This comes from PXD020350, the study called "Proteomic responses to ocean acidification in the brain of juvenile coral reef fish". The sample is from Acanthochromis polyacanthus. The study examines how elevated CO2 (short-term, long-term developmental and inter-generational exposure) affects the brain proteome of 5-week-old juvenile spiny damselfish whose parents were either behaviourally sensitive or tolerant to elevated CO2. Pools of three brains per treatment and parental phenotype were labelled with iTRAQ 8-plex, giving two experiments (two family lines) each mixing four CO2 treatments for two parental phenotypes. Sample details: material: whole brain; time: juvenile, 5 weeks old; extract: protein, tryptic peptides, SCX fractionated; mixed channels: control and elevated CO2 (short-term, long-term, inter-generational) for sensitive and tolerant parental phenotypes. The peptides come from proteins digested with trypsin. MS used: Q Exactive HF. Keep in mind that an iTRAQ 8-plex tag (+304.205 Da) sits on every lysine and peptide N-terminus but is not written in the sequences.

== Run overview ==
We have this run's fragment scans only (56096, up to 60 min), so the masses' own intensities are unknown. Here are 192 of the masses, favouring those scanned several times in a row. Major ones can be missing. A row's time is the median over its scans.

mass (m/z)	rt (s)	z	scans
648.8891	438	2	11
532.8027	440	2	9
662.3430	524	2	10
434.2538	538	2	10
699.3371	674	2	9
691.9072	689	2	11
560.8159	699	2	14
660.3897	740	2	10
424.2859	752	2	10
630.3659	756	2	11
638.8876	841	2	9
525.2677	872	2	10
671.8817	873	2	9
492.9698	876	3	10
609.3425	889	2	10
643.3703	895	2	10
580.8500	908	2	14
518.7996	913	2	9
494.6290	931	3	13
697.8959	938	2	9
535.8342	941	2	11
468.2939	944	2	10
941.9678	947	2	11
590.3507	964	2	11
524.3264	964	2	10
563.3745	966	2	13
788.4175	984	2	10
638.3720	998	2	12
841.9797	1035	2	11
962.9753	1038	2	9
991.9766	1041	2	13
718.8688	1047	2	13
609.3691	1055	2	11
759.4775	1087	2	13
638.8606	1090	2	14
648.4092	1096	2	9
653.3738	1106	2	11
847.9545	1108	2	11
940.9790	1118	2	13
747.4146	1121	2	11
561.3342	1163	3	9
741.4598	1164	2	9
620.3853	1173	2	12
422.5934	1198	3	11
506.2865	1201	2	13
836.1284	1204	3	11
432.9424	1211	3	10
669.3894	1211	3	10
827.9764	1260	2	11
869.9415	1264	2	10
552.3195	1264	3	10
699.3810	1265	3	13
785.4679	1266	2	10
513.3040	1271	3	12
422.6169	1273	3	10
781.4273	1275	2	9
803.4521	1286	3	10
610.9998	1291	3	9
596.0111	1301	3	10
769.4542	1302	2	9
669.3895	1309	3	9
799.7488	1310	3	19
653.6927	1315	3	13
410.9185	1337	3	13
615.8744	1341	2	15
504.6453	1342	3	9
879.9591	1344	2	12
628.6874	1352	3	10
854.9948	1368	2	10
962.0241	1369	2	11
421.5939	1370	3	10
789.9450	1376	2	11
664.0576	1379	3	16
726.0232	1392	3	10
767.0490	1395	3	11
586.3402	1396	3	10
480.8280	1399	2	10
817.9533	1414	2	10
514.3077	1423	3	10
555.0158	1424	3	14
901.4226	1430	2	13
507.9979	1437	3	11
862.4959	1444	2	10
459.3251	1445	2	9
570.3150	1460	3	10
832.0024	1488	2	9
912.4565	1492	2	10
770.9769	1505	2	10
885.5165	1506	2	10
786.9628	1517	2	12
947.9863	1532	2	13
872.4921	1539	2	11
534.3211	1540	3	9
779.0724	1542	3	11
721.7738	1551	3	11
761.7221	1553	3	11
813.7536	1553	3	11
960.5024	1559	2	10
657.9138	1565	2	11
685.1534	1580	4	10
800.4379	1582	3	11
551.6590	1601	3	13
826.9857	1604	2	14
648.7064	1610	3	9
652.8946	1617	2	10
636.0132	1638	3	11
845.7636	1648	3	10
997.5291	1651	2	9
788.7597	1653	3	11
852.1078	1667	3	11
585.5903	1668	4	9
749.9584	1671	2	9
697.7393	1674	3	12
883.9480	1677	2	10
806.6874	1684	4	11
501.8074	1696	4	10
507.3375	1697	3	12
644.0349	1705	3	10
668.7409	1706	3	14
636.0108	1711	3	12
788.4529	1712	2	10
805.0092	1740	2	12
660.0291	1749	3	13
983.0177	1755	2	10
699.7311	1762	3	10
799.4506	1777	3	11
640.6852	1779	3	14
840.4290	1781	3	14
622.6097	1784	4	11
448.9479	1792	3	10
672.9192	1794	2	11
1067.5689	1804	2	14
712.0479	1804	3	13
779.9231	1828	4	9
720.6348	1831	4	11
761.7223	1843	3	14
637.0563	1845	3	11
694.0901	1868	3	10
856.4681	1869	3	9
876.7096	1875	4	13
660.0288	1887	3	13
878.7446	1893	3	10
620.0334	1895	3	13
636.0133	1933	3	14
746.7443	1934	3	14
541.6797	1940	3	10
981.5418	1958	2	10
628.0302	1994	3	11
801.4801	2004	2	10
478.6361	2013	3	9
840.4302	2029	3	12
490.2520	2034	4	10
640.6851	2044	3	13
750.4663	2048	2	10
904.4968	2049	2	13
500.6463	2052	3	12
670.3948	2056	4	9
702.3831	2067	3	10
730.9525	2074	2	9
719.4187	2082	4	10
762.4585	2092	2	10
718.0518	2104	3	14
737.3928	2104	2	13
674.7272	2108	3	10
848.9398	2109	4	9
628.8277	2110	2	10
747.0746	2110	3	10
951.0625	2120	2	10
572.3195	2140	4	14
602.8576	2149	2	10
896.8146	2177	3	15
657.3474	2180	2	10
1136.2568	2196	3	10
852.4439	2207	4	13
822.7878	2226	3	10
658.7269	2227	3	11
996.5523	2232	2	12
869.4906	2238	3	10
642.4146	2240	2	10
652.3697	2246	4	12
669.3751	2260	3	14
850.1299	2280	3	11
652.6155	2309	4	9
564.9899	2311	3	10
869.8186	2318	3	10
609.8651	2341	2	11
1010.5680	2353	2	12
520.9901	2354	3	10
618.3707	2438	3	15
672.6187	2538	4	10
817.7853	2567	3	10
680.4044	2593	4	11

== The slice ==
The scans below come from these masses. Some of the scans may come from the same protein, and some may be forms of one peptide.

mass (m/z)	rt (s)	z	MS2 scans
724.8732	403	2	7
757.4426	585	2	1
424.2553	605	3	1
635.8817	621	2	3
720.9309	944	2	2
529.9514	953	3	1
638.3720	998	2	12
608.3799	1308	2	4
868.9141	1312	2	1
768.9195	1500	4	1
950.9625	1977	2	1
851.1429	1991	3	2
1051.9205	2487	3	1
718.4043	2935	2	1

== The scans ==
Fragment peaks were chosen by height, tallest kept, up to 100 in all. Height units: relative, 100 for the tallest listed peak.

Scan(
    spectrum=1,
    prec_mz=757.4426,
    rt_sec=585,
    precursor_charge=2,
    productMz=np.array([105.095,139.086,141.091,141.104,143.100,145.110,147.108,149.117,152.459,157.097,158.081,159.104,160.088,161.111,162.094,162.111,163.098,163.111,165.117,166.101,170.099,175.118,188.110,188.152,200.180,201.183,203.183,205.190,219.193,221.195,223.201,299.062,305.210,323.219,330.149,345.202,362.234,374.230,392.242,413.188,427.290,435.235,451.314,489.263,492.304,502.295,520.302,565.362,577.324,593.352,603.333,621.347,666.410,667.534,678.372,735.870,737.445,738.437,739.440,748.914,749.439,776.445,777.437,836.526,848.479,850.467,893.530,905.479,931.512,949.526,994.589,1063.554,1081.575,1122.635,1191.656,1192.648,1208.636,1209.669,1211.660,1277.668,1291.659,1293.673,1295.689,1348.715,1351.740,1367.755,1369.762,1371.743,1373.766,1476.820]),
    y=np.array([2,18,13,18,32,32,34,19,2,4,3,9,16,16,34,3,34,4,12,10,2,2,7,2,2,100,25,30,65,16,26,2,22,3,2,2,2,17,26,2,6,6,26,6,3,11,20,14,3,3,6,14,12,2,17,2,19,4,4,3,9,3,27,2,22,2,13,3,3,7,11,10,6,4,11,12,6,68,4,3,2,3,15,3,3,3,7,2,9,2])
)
Shortlist:
* SQTGVATNK: 99%
Source protein: Adenylyl cyclase-associated protein (A0A3Q1FKT3)
Identified fragments:
whole tag	305.210
b1	392.242
y1	451.314
a2	492.304
b2-H2O	502.295
b2	520.302
y2	565.362
a3	593.352
b3-H2O	603.333
b3	621.347
y3	666.410
b4	678.372
y4	737.445
a5	749.439
b5	777.437
y5	836.526
b6	848.479
y6	893.530
b7-H2O	931.512
b7	949.526
y7	994.589
b8	1063.554
y8	1122.635

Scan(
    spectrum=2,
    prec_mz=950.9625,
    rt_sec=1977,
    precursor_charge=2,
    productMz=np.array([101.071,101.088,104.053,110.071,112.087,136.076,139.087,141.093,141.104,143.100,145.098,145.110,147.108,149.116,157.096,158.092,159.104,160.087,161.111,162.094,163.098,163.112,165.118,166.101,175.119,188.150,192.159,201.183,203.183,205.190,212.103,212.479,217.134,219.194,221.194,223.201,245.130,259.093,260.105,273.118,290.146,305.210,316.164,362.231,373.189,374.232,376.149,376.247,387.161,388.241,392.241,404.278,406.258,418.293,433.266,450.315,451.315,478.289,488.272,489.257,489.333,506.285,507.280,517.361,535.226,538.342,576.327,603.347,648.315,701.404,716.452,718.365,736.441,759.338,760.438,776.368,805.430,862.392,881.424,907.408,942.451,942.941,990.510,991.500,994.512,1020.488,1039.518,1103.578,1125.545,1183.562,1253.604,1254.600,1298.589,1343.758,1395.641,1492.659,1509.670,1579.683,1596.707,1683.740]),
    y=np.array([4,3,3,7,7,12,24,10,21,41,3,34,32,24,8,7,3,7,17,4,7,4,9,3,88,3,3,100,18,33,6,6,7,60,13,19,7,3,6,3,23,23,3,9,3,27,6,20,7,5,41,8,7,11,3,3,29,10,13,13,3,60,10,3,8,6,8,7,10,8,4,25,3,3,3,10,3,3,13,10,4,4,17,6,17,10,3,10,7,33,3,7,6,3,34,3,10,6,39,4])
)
Shortlist:
* SNPDYLMQLMNDR: 99%
Source protein: QKI, KH domain containing, RNA binding 2 (A0A3Q1EBJ2)
Identified fragments:
immonium Q	101.071
immonium M	104.053
immonium R-NH3	112.087
immonium Y	136.076
y1-NH3	158.092
y1	175.119
y2-NH3	273.118
y2	290.146
whole tag	305.210
int(LMQ)	373.189
int(PDY)	376.149
y3-NH3	387.161
b1	392.241
a2	478.289
b2-H2O	488.272
b2-NH3	489.257
b2	506.285
y4	535.226
b3	603.347
y5	648.315
b4	718.365
y6-NH3	759.338
y6	776.368
b5	881.424
y7	907.408
prec-NH3^2	942.451
b6	994.512
y8	1020.488
b7	1125.545
y9	1183.562
b8	1253.604
y10	1298.589
y11	1395.641
y12-NH3	1492.659
y12	1509.670

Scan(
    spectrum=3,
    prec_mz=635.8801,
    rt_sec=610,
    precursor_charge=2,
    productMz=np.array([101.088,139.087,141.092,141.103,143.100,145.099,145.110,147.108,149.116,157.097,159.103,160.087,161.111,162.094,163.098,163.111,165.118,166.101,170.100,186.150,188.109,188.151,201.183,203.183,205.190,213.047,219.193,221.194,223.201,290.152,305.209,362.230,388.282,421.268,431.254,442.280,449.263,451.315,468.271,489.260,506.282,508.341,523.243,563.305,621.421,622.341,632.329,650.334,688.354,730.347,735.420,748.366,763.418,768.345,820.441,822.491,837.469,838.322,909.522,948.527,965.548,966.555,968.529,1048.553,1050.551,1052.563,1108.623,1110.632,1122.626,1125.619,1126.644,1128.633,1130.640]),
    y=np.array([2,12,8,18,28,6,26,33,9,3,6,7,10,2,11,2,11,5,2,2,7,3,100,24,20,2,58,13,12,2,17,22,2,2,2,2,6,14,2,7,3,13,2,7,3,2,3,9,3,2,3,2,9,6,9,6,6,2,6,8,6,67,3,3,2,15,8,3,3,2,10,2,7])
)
Shortlist:
* GSGGSLGK: 90%
Source protein: Secretory carrier-associated membrane protein (A0A3Q1EX47)
Identified fragments:
whole tag	305.209
b1	362.230
a2	421.268
b2-H2O	431.254
b2	449.263
y1	451.315
b3	506.282
y2	508.341
b4	563.305
y3	621.421
a5	622.341
b5-H2O	632.329
b5	650.334
a6	735.420
b6	763.418
b7	820.441
y6	822.491
y7	909.522

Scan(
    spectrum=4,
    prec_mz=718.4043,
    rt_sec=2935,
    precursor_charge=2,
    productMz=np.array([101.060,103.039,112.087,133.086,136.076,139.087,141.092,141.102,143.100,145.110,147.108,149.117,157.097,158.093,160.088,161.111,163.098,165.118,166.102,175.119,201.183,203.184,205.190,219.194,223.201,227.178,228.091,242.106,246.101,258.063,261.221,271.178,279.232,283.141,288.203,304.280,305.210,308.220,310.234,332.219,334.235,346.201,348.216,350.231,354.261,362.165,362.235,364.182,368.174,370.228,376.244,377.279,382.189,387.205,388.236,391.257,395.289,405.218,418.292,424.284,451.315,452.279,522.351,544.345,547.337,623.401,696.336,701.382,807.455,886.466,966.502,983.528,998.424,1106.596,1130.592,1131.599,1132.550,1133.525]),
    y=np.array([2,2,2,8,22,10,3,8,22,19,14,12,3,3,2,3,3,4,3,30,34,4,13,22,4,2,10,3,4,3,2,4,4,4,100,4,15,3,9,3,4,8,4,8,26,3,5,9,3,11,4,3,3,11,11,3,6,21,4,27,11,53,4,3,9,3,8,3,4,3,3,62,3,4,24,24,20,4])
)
Shortlist: unassigned

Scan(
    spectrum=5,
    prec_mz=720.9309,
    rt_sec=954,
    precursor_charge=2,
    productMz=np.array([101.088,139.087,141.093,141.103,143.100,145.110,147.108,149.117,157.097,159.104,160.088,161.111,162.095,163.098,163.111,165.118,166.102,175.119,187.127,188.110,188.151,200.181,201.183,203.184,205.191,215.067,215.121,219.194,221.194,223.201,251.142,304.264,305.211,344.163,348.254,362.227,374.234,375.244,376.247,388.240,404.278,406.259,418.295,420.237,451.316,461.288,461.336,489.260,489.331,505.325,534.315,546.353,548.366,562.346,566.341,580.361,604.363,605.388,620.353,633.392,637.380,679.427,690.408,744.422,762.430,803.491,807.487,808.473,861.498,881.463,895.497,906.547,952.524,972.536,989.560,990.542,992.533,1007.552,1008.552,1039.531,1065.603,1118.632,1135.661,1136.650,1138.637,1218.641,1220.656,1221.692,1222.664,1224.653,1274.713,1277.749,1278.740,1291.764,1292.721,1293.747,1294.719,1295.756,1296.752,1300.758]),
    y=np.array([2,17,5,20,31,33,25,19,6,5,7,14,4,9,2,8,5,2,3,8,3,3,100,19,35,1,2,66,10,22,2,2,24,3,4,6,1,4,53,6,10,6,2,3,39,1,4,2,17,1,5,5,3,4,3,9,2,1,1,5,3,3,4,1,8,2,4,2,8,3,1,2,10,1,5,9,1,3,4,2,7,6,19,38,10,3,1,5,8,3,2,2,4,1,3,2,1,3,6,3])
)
Shortlist:
* AIGSEVEK: 99%
Source protein: Adenylyl cyclase-associated protein (A0A3Q1FKT3)
Identified fragments:
whole tag	305.211
a1	348.254
b1	376.247
y1	451.316
a2	461.336
b2	489.331
b3	546.353
y2-H2O	562.346
y2	580.361
a4	605.388
b4	633.392
y3	679.427
b5-H2O	744.422
b5	762.430
y4	808.473
b6	861.498
y5	895.497
y6	952.524
b7-H2O	972.536
b7	990.542
y7	1065.603

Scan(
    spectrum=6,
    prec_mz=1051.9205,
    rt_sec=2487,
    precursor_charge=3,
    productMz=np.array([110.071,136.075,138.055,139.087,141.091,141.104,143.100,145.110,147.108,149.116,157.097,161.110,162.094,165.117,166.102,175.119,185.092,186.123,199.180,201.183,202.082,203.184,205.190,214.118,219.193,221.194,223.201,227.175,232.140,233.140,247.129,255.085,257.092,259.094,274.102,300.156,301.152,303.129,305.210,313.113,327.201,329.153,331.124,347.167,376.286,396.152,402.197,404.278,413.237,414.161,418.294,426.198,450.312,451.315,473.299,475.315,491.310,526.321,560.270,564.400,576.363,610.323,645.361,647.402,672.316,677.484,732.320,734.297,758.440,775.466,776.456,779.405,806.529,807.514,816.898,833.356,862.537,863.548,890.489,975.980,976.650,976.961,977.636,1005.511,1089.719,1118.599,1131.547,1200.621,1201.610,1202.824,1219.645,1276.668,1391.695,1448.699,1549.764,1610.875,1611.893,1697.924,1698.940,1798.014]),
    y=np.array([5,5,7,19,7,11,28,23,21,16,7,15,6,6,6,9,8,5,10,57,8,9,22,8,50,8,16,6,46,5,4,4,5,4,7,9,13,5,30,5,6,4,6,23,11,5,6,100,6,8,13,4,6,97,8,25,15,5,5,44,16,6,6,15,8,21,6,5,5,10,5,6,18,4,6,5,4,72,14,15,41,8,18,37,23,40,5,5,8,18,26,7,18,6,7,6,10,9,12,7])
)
Shortlist: no confident match
Part of the spectrum fits: VATAQDDITGDGTTSNVLIIGELLK/3 at m/z 1051.59, with y1 451.315, b2 475.315, y2 564.400, b3 576.363, b4 647.402, y3 677.484, b5 775.466, y4 806.529, y5 863.548, b6 890.489, b7 1005.511, y7 1089.719, b8 1118.599, b9 1219.645, b10 1276.668, b11 1391.695, b13 1549.764

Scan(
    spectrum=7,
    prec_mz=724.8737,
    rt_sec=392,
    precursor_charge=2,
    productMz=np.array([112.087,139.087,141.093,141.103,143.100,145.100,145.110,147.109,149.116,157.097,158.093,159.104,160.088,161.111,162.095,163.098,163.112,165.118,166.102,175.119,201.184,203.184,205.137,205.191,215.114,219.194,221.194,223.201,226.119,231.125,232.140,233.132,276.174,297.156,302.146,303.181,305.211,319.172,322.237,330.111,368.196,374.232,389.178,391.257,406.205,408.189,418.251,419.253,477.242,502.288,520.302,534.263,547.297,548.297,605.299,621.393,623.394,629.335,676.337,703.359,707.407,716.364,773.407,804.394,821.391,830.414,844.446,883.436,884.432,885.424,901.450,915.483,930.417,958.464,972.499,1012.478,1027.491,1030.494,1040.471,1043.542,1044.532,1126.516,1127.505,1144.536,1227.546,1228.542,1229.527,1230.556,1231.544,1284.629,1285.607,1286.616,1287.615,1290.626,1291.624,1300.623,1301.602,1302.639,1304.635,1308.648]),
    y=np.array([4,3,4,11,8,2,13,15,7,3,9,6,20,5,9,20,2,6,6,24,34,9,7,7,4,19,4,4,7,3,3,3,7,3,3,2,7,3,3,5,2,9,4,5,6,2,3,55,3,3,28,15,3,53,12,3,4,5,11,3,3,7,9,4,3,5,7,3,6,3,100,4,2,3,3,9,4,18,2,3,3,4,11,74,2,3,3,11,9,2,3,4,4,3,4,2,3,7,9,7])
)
Shortlist:
* NEPQAAGASSGR: 99%
Source protein: small monomeric GTPase (A0A3Q1GWY9)
Identified fragments:
immonium R-NH3	112.087
y1-NH3	158.093
y1	175.119
y2-NH3	215.114
int(PQ)	226.119
y2	232.140
int(PQA)	297.156
y3-NH3	302.146
whole tag	305.211
y3	319.172
int(PQAA)	368.196
y4-NH3	389.178
a1	391.257
y4	406.205
b1	419.253
y5	477.242
a2	520.302
y6	534.263
b2	548.297
y7	605.299
y8	676.337
prec-NH3^2	716.364
b4	773.407
y9	804.394
b5	844.446
y10-H2O	883.436
y10	901.450
b6	915.483
b7	972.499
y11-H2O	1012.478
y11	1030.494
b8	1043.542

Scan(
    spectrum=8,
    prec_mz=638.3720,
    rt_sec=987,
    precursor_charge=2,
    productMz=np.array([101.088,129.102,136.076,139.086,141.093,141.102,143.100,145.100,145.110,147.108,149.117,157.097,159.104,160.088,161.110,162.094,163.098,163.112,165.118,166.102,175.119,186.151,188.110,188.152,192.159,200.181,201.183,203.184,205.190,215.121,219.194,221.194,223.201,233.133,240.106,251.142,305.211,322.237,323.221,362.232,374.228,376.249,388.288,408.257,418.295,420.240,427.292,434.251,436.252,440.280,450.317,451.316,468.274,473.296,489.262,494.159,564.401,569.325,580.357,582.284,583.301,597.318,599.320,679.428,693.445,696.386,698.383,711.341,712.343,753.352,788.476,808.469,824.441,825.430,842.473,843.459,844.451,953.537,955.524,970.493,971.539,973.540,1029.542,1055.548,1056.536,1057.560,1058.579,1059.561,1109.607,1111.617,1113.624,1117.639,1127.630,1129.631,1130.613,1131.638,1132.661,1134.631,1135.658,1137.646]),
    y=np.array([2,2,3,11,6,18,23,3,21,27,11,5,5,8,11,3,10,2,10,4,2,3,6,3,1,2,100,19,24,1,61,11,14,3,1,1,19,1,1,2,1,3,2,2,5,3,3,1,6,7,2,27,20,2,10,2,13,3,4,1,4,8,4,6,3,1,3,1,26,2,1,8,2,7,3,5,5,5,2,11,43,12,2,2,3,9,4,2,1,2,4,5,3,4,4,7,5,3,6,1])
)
Shortlist: not identified

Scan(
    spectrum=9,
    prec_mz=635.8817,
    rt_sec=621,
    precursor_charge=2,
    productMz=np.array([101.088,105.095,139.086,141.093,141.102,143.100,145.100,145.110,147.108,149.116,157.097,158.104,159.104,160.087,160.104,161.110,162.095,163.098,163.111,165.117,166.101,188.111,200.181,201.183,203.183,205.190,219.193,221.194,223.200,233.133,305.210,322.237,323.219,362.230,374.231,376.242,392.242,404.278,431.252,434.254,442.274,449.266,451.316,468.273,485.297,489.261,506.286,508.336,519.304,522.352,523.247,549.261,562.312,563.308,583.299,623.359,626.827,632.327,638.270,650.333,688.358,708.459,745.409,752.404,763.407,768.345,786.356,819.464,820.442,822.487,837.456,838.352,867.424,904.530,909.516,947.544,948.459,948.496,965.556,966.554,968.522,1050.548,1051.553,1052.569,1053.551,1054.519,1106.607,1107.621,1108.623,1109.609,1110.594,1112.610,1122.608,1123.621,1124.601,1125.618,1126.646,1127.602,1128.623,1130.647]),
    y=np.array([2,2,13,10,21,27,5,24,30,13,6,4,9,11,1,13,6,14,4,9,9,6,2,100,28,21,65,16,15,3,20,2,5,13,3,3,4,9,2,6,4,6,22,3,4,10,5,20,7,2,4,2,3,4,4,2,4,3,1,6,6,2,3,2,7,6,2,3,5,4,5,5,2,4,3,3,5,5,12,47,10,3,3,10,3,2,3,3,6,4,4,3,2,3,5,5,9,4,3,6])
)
Same precursor as scan 3 and at about the same time. The peaks in common include that scan's b4, b5, b6, b7, y1, y2, y6 and y7.
Shortlist:
* GSGGSLGK: 90%
Source protein: Secretory carrier-associated membrane protein (A0A3Q1EX47)
Identified fragments:
whole tag	305.210
b1	362.230
y5-H2O^2	374.231
b2-H2O	431.252
b2	449.266
y1	451.316
b3	506.286
y2	508.336
b4	563.308
b5-H2O	632.327
b5	650.333
y4	708.459
b6-H2O	745.409
b6	763.407
b7	820.442
y6	822.487
y7	909.516

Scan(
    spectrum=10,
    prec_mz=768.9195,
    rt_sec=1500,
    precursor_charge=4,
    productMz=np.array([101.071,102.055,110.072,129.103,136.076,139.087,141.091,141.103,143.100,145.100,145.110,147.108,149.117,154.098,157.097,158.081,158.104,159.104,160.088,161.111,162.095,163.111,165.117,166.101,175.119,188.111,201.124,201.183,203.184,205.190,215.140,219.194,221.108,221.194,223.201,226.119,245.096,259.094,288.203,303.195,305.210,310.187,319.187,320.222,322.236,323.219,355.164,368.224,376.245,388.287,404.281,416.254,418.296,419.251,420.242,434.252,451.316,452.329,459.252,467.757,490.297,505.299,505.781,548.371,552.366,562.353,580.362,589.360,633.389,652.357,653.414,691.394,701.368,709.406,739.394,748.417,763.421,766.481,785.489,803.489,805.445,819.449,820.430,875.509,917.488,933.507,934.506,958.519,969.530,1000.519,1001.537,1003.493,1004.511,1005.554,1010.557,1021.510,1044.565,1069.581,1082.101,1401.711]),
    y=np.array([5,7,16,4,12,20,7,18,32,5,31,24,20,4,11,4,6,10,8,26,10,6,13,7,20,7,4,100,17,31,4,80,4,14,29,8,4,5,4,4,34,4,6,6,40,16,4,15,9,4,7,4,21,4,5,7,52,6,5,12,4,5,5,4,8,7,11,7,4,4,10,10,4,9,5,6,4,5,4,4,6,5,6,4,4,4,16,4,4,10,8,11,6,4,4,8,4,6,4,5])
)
Shortlist: no peptide assigned

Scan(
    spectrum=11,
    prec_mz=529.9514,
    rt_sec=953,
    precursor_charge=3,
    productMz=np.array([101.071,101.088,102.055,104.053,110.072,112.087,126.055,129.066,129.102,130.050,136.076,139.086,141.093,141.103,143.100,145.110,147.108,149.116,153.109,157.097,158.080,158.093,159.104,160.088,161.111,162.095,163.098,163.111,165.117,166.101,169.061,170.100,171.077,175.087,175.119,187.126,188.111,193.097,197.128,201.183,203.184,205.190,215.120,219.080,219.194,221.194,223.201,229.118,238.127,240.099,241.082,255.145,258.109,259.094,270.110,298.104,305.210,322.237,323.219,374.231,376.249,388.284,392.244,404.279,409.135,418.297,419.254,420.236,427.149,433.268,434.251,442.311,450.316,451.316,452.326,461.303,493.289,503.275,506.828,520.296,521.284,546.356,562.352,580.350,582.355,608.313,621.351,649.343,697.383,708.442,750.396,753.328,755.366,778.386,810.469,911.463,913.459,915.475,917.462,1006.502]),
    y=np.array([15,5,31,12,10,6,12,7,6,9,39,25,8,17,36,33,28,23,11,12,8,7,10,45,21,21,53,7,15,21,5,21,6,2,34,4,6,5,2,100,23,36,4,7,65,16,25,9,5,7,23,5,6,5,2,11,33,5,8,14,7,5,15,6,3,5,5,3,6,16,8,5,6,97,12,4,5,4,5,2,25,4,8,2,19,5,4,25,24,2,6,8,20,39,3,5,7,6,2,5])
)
Shortlist: no reliable match

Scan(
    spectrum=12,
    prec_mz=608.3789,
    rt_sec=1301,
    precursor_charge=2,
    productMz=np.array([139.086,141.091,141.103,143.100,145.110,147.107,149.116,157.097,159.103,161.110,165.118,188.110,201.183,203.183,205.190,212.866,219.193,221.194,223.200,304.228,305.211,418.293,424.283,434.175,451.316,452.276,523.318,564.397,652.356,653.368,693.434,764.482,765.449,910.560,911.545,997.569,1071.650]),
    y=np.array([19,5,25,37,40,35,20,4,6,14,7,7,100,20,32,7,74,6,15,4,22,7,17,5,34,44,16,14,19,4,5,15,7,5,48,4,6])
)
Shortlist: unknown

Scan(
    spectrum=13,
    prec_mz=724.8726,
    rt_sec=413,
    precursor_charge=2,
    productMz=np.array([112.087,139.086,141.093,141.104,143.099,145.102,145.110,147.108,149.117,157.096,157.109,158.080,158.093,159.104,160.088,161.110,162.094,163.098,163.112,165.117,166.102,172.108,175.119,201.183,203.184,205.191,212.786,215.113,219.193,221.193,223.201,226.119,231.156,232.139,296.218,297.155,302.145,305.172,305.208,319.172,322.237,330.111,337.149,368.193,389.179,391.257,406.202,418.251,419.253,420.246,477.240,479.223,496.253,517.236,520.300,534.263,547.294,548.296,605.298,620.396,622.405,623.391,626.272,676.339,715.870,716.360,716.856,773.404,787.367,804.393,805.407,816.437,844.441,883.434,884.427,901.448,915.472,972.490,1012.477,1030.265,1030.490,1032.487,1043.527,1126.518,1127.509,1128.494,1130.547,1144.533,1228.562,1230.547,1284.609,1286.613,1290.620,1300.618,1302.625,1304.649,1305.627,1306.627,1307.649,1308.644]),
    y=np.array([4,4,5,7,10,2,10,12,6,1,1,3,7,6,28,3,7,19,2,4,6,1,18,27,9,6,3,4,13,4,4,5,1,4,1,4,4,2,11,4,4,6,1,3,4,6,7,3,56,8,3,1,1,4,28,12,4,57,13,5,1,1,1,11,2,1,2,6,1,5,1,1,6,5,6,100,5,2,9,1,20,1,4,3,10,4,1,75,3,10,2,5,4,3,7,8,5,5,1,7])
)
Same precursor as scan 7 and at about the same time. Shared peaks include that scan's y4, y5, y6, y7, y8, y9, y10 and y11.
Shortlist:
* NEPQAAGASSGR: 99%
Source protein: small monomeric GTPase (A0A3Q1GWY9)
Identified fragments:
immonium R-NH3	112.087
y1-H2O	157.109
y1-NH3	158.093
y1	175.119
y2-NH3	215.113
int(PQ)	226.119
y2	232.139
int(PQA)	297.155
y3-NH3	302.145
y3	319.172
int(PQAA)	368.193
y4-NH3	389.179
a1	391.257
y4	406.202
b1	419.253
y5	477.240
int(PQAAGA)	496.253
y6-NH3	517.236
a2	520.300
y6	534.263
b2	548.296
y7	605.298
y8	676.339
prec-H2O^2	715.870
prec-NH3^2	716.360
prec-NH3^2 isotope	716.856
b4	773.404
y9-NH3	787.367
y9	804.393
b5	844.441
y10-H2O	883.434
y10-NH3	884.427
y10	901.448
b6	915.472
b7	972.490
y11-H2O	1012.477
y11	1030.490
b8	1043.527

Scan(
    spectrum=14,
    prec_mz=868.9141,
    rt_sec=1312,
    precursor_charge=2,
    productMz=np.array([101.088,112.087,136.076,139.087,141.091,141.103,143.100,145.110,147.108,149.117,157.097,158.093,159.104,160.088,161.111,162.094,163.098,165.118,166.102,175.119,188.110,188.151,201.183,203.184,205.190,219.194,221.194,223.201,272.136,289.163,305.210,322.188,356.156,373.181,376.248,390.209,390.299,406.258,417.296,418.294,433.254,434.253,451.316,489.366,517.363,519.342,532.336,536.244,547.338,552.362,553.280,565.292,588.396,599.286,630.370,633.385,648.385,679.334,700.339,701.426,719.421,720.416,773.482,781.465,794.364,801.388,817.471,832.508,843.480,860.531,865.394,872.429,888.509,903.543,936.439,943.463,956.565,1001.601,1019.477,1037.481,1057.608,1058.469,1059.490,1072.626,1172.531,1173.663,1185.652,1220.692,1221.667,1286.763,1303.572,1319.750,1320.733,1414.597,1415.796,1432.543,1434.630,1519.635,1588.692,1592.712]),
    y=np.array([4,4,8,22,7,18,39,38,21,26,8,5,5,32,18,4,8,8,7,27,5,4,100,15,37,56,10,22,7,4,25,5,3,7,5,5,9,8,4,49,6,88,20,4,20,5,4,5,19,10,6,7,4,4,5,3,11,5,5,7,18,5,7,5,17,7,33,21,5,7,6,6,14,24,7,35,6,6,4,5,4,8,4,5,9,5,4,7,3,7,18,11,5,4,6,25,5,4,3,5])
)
Shortlist:
* EMNDAATFYTNR: 99%
Source protein: Adenylyl cyclase-associated protein (A0A3Q1FKT3)
Identified fragments:
immonium R-NH3	112.087
immonium Y	136.076
y1-NH3	158.093
y1	175.119
y2-NH3	272.136
y2	289.163
whole tag	305.210
y3-NH3	373.181
y3	390.209
a1	406.258
b1	434.253
y4-NH3	536.244
y4	553.280
b2	565.292
b3	679.334
y5	700.339
b4	794.364
y6	801.388
b5	865.394
y7	872.429
b6	936.439
y8	943.463
b7-H2O	1019.477
b7	1037.481
y9	1058.469
y10	1172.531
y11	1303.572

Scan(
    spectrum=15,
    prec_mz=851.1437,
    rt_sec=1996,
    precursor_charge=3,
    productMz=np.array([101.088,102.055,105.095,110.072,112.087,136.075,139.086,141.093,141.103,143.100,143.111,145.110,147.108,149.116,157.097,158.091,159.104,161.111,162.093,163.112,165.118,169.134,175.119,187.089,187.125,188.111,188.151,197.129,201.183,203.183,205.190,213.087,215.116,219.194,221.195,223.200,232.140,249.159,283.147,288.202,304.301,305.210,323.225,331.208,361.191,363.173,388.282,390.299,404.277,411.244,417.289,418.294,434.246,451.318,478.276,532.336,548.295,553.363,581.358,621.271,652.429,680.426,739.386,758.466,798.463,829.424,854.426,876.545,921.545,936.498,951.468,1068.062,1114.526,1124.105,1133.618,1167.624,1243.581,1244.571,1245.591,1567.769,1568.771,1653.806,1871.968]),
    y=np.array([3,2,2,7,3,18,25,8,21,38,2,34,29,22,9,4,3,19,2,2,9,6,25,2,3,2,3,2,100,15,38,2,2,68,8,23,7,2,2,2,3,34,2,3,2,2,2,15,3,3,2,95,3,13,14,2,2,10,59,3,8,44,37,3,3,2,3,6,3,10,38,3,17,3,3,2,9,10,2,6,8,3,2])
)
Shortlist:
* LYVPVKEYPDFNFVGR: 99%
Source protein: QKI, KH domain containing, RNA binding 2 (A0A3Q1EBJ2)
Identified fragments:
immonium E	102.055
immonium R-NH3	112.087
immonium Y	136.075
y1-NH3	158.091
y1	175.119
y2-NH3	215.116
y2	232.140
whole tag	305.210
y3	331.208
a1	390.299
b1	418.294
y4	478.276
a2	553.363
b2	581.358
a3	652.429
b3	680.426
y6	739.386
int(PVKE)	758.466
y11-H2O^2	829.424
b5	876.545
y13^2	936.498
y8	951.468
y9	1114.526
y10	1243.581
y13	1871.968

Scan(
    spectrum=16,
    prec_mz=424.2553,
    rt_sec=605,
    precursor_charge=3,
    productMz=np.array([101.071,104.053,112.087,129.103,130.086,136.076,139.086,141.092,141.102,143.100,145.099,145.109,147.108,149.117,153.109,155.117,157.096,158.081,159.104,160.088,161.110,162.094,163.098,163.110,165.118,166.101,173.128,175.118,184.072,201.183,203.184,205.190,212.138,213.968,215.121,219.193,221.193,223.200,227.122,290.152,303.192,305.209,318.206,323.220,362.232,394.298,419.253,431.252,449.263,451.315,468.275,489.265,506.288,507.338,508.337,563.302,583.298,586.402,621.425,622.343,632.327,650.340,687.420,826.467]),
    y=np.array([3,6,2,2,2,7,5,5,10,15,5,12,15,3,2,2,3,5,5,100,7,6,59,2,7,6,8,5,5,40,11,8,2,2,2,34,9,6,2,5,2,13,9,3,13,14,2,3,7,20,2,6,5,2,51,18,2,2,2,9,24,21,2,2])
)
Same neutral mass as scan 3, at another charge and at about the same time. The peaks in common include that scan's b1, b2, b3, b4, b5, y1, y2 and y3.
Shortlist:
* GSGGSLGK: 99%
Source protein: Secretory carrier-associated membrane protein (A0A3Q1EX47)
Identified fragments:
whole tag	305.209
b1	362.232
b2-H2O	431.252
b2	449.263
y1	451.315
b3	506.288
y2	508.337
b4	563.302
y3	621.425
a5	622.343
b5-H2O	632.327
b5	650.340

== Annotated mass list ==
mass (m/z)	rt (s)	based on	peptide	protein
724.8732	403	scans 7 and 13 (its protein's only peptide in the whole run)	NEPQAAGASSGR	small monomeric GTPase (A0A3Q1GWY9) (rests on one peptide)
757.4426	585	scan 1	SQTGVATNK	Adenylyl cyclase-associated protein (A0A3Q1FKT3)
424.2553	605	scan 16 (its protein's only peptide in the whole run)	GSGGSLGK	Secretory carrier-associated membrane protein (A0A3Q1EX47) (rests on one peptide)
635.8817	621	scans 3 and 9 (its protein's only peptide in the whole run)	GSGGSLGK	Secretory carrier-associated membrane protein (A0A3Q1EX47) (rests on one peptide)
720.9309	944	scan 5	AIGSEVEK	Adenylyl cyclase-associated protein (A0A3Q1FKT3)
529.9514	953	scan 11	not assigned	-
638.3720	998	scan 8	not assigned	-
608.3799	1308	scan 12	not assigned	-
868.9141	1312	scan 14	EMNDAATFYTNR	Adenylyl cyclase-associated protein (A0A3Q1FKT3)
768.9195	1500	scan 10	not assigned	-
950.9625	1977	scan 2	SNPDYLMQLMNDR	QKI, KH domain containing, RNA binding 2 (A0A3Q1EBJ2)
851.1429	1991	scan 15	LYVPVKEYPDFNFVGR	QKI, KH domain containing, RNA binding 2 (A0A3Q1EBJ2)
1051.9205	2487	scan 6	not assigned	-
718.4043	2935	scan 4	not assigned	-

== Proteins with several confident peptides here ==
- Scans 1, 5 and 14: 3 peptides of Adenylyl cyclase-associated protein (A0A3Q1FKT3). These scans cover residues 61-68, 153-164 and 272-280 of its 454 residues.
- Scans 2 and 15: 2 peptides of QKI, KH domain containing, RNA binding 2 (A0A3Q1EBJ2). These scans cover residues 13-25 and 88-103 of its 341 residues.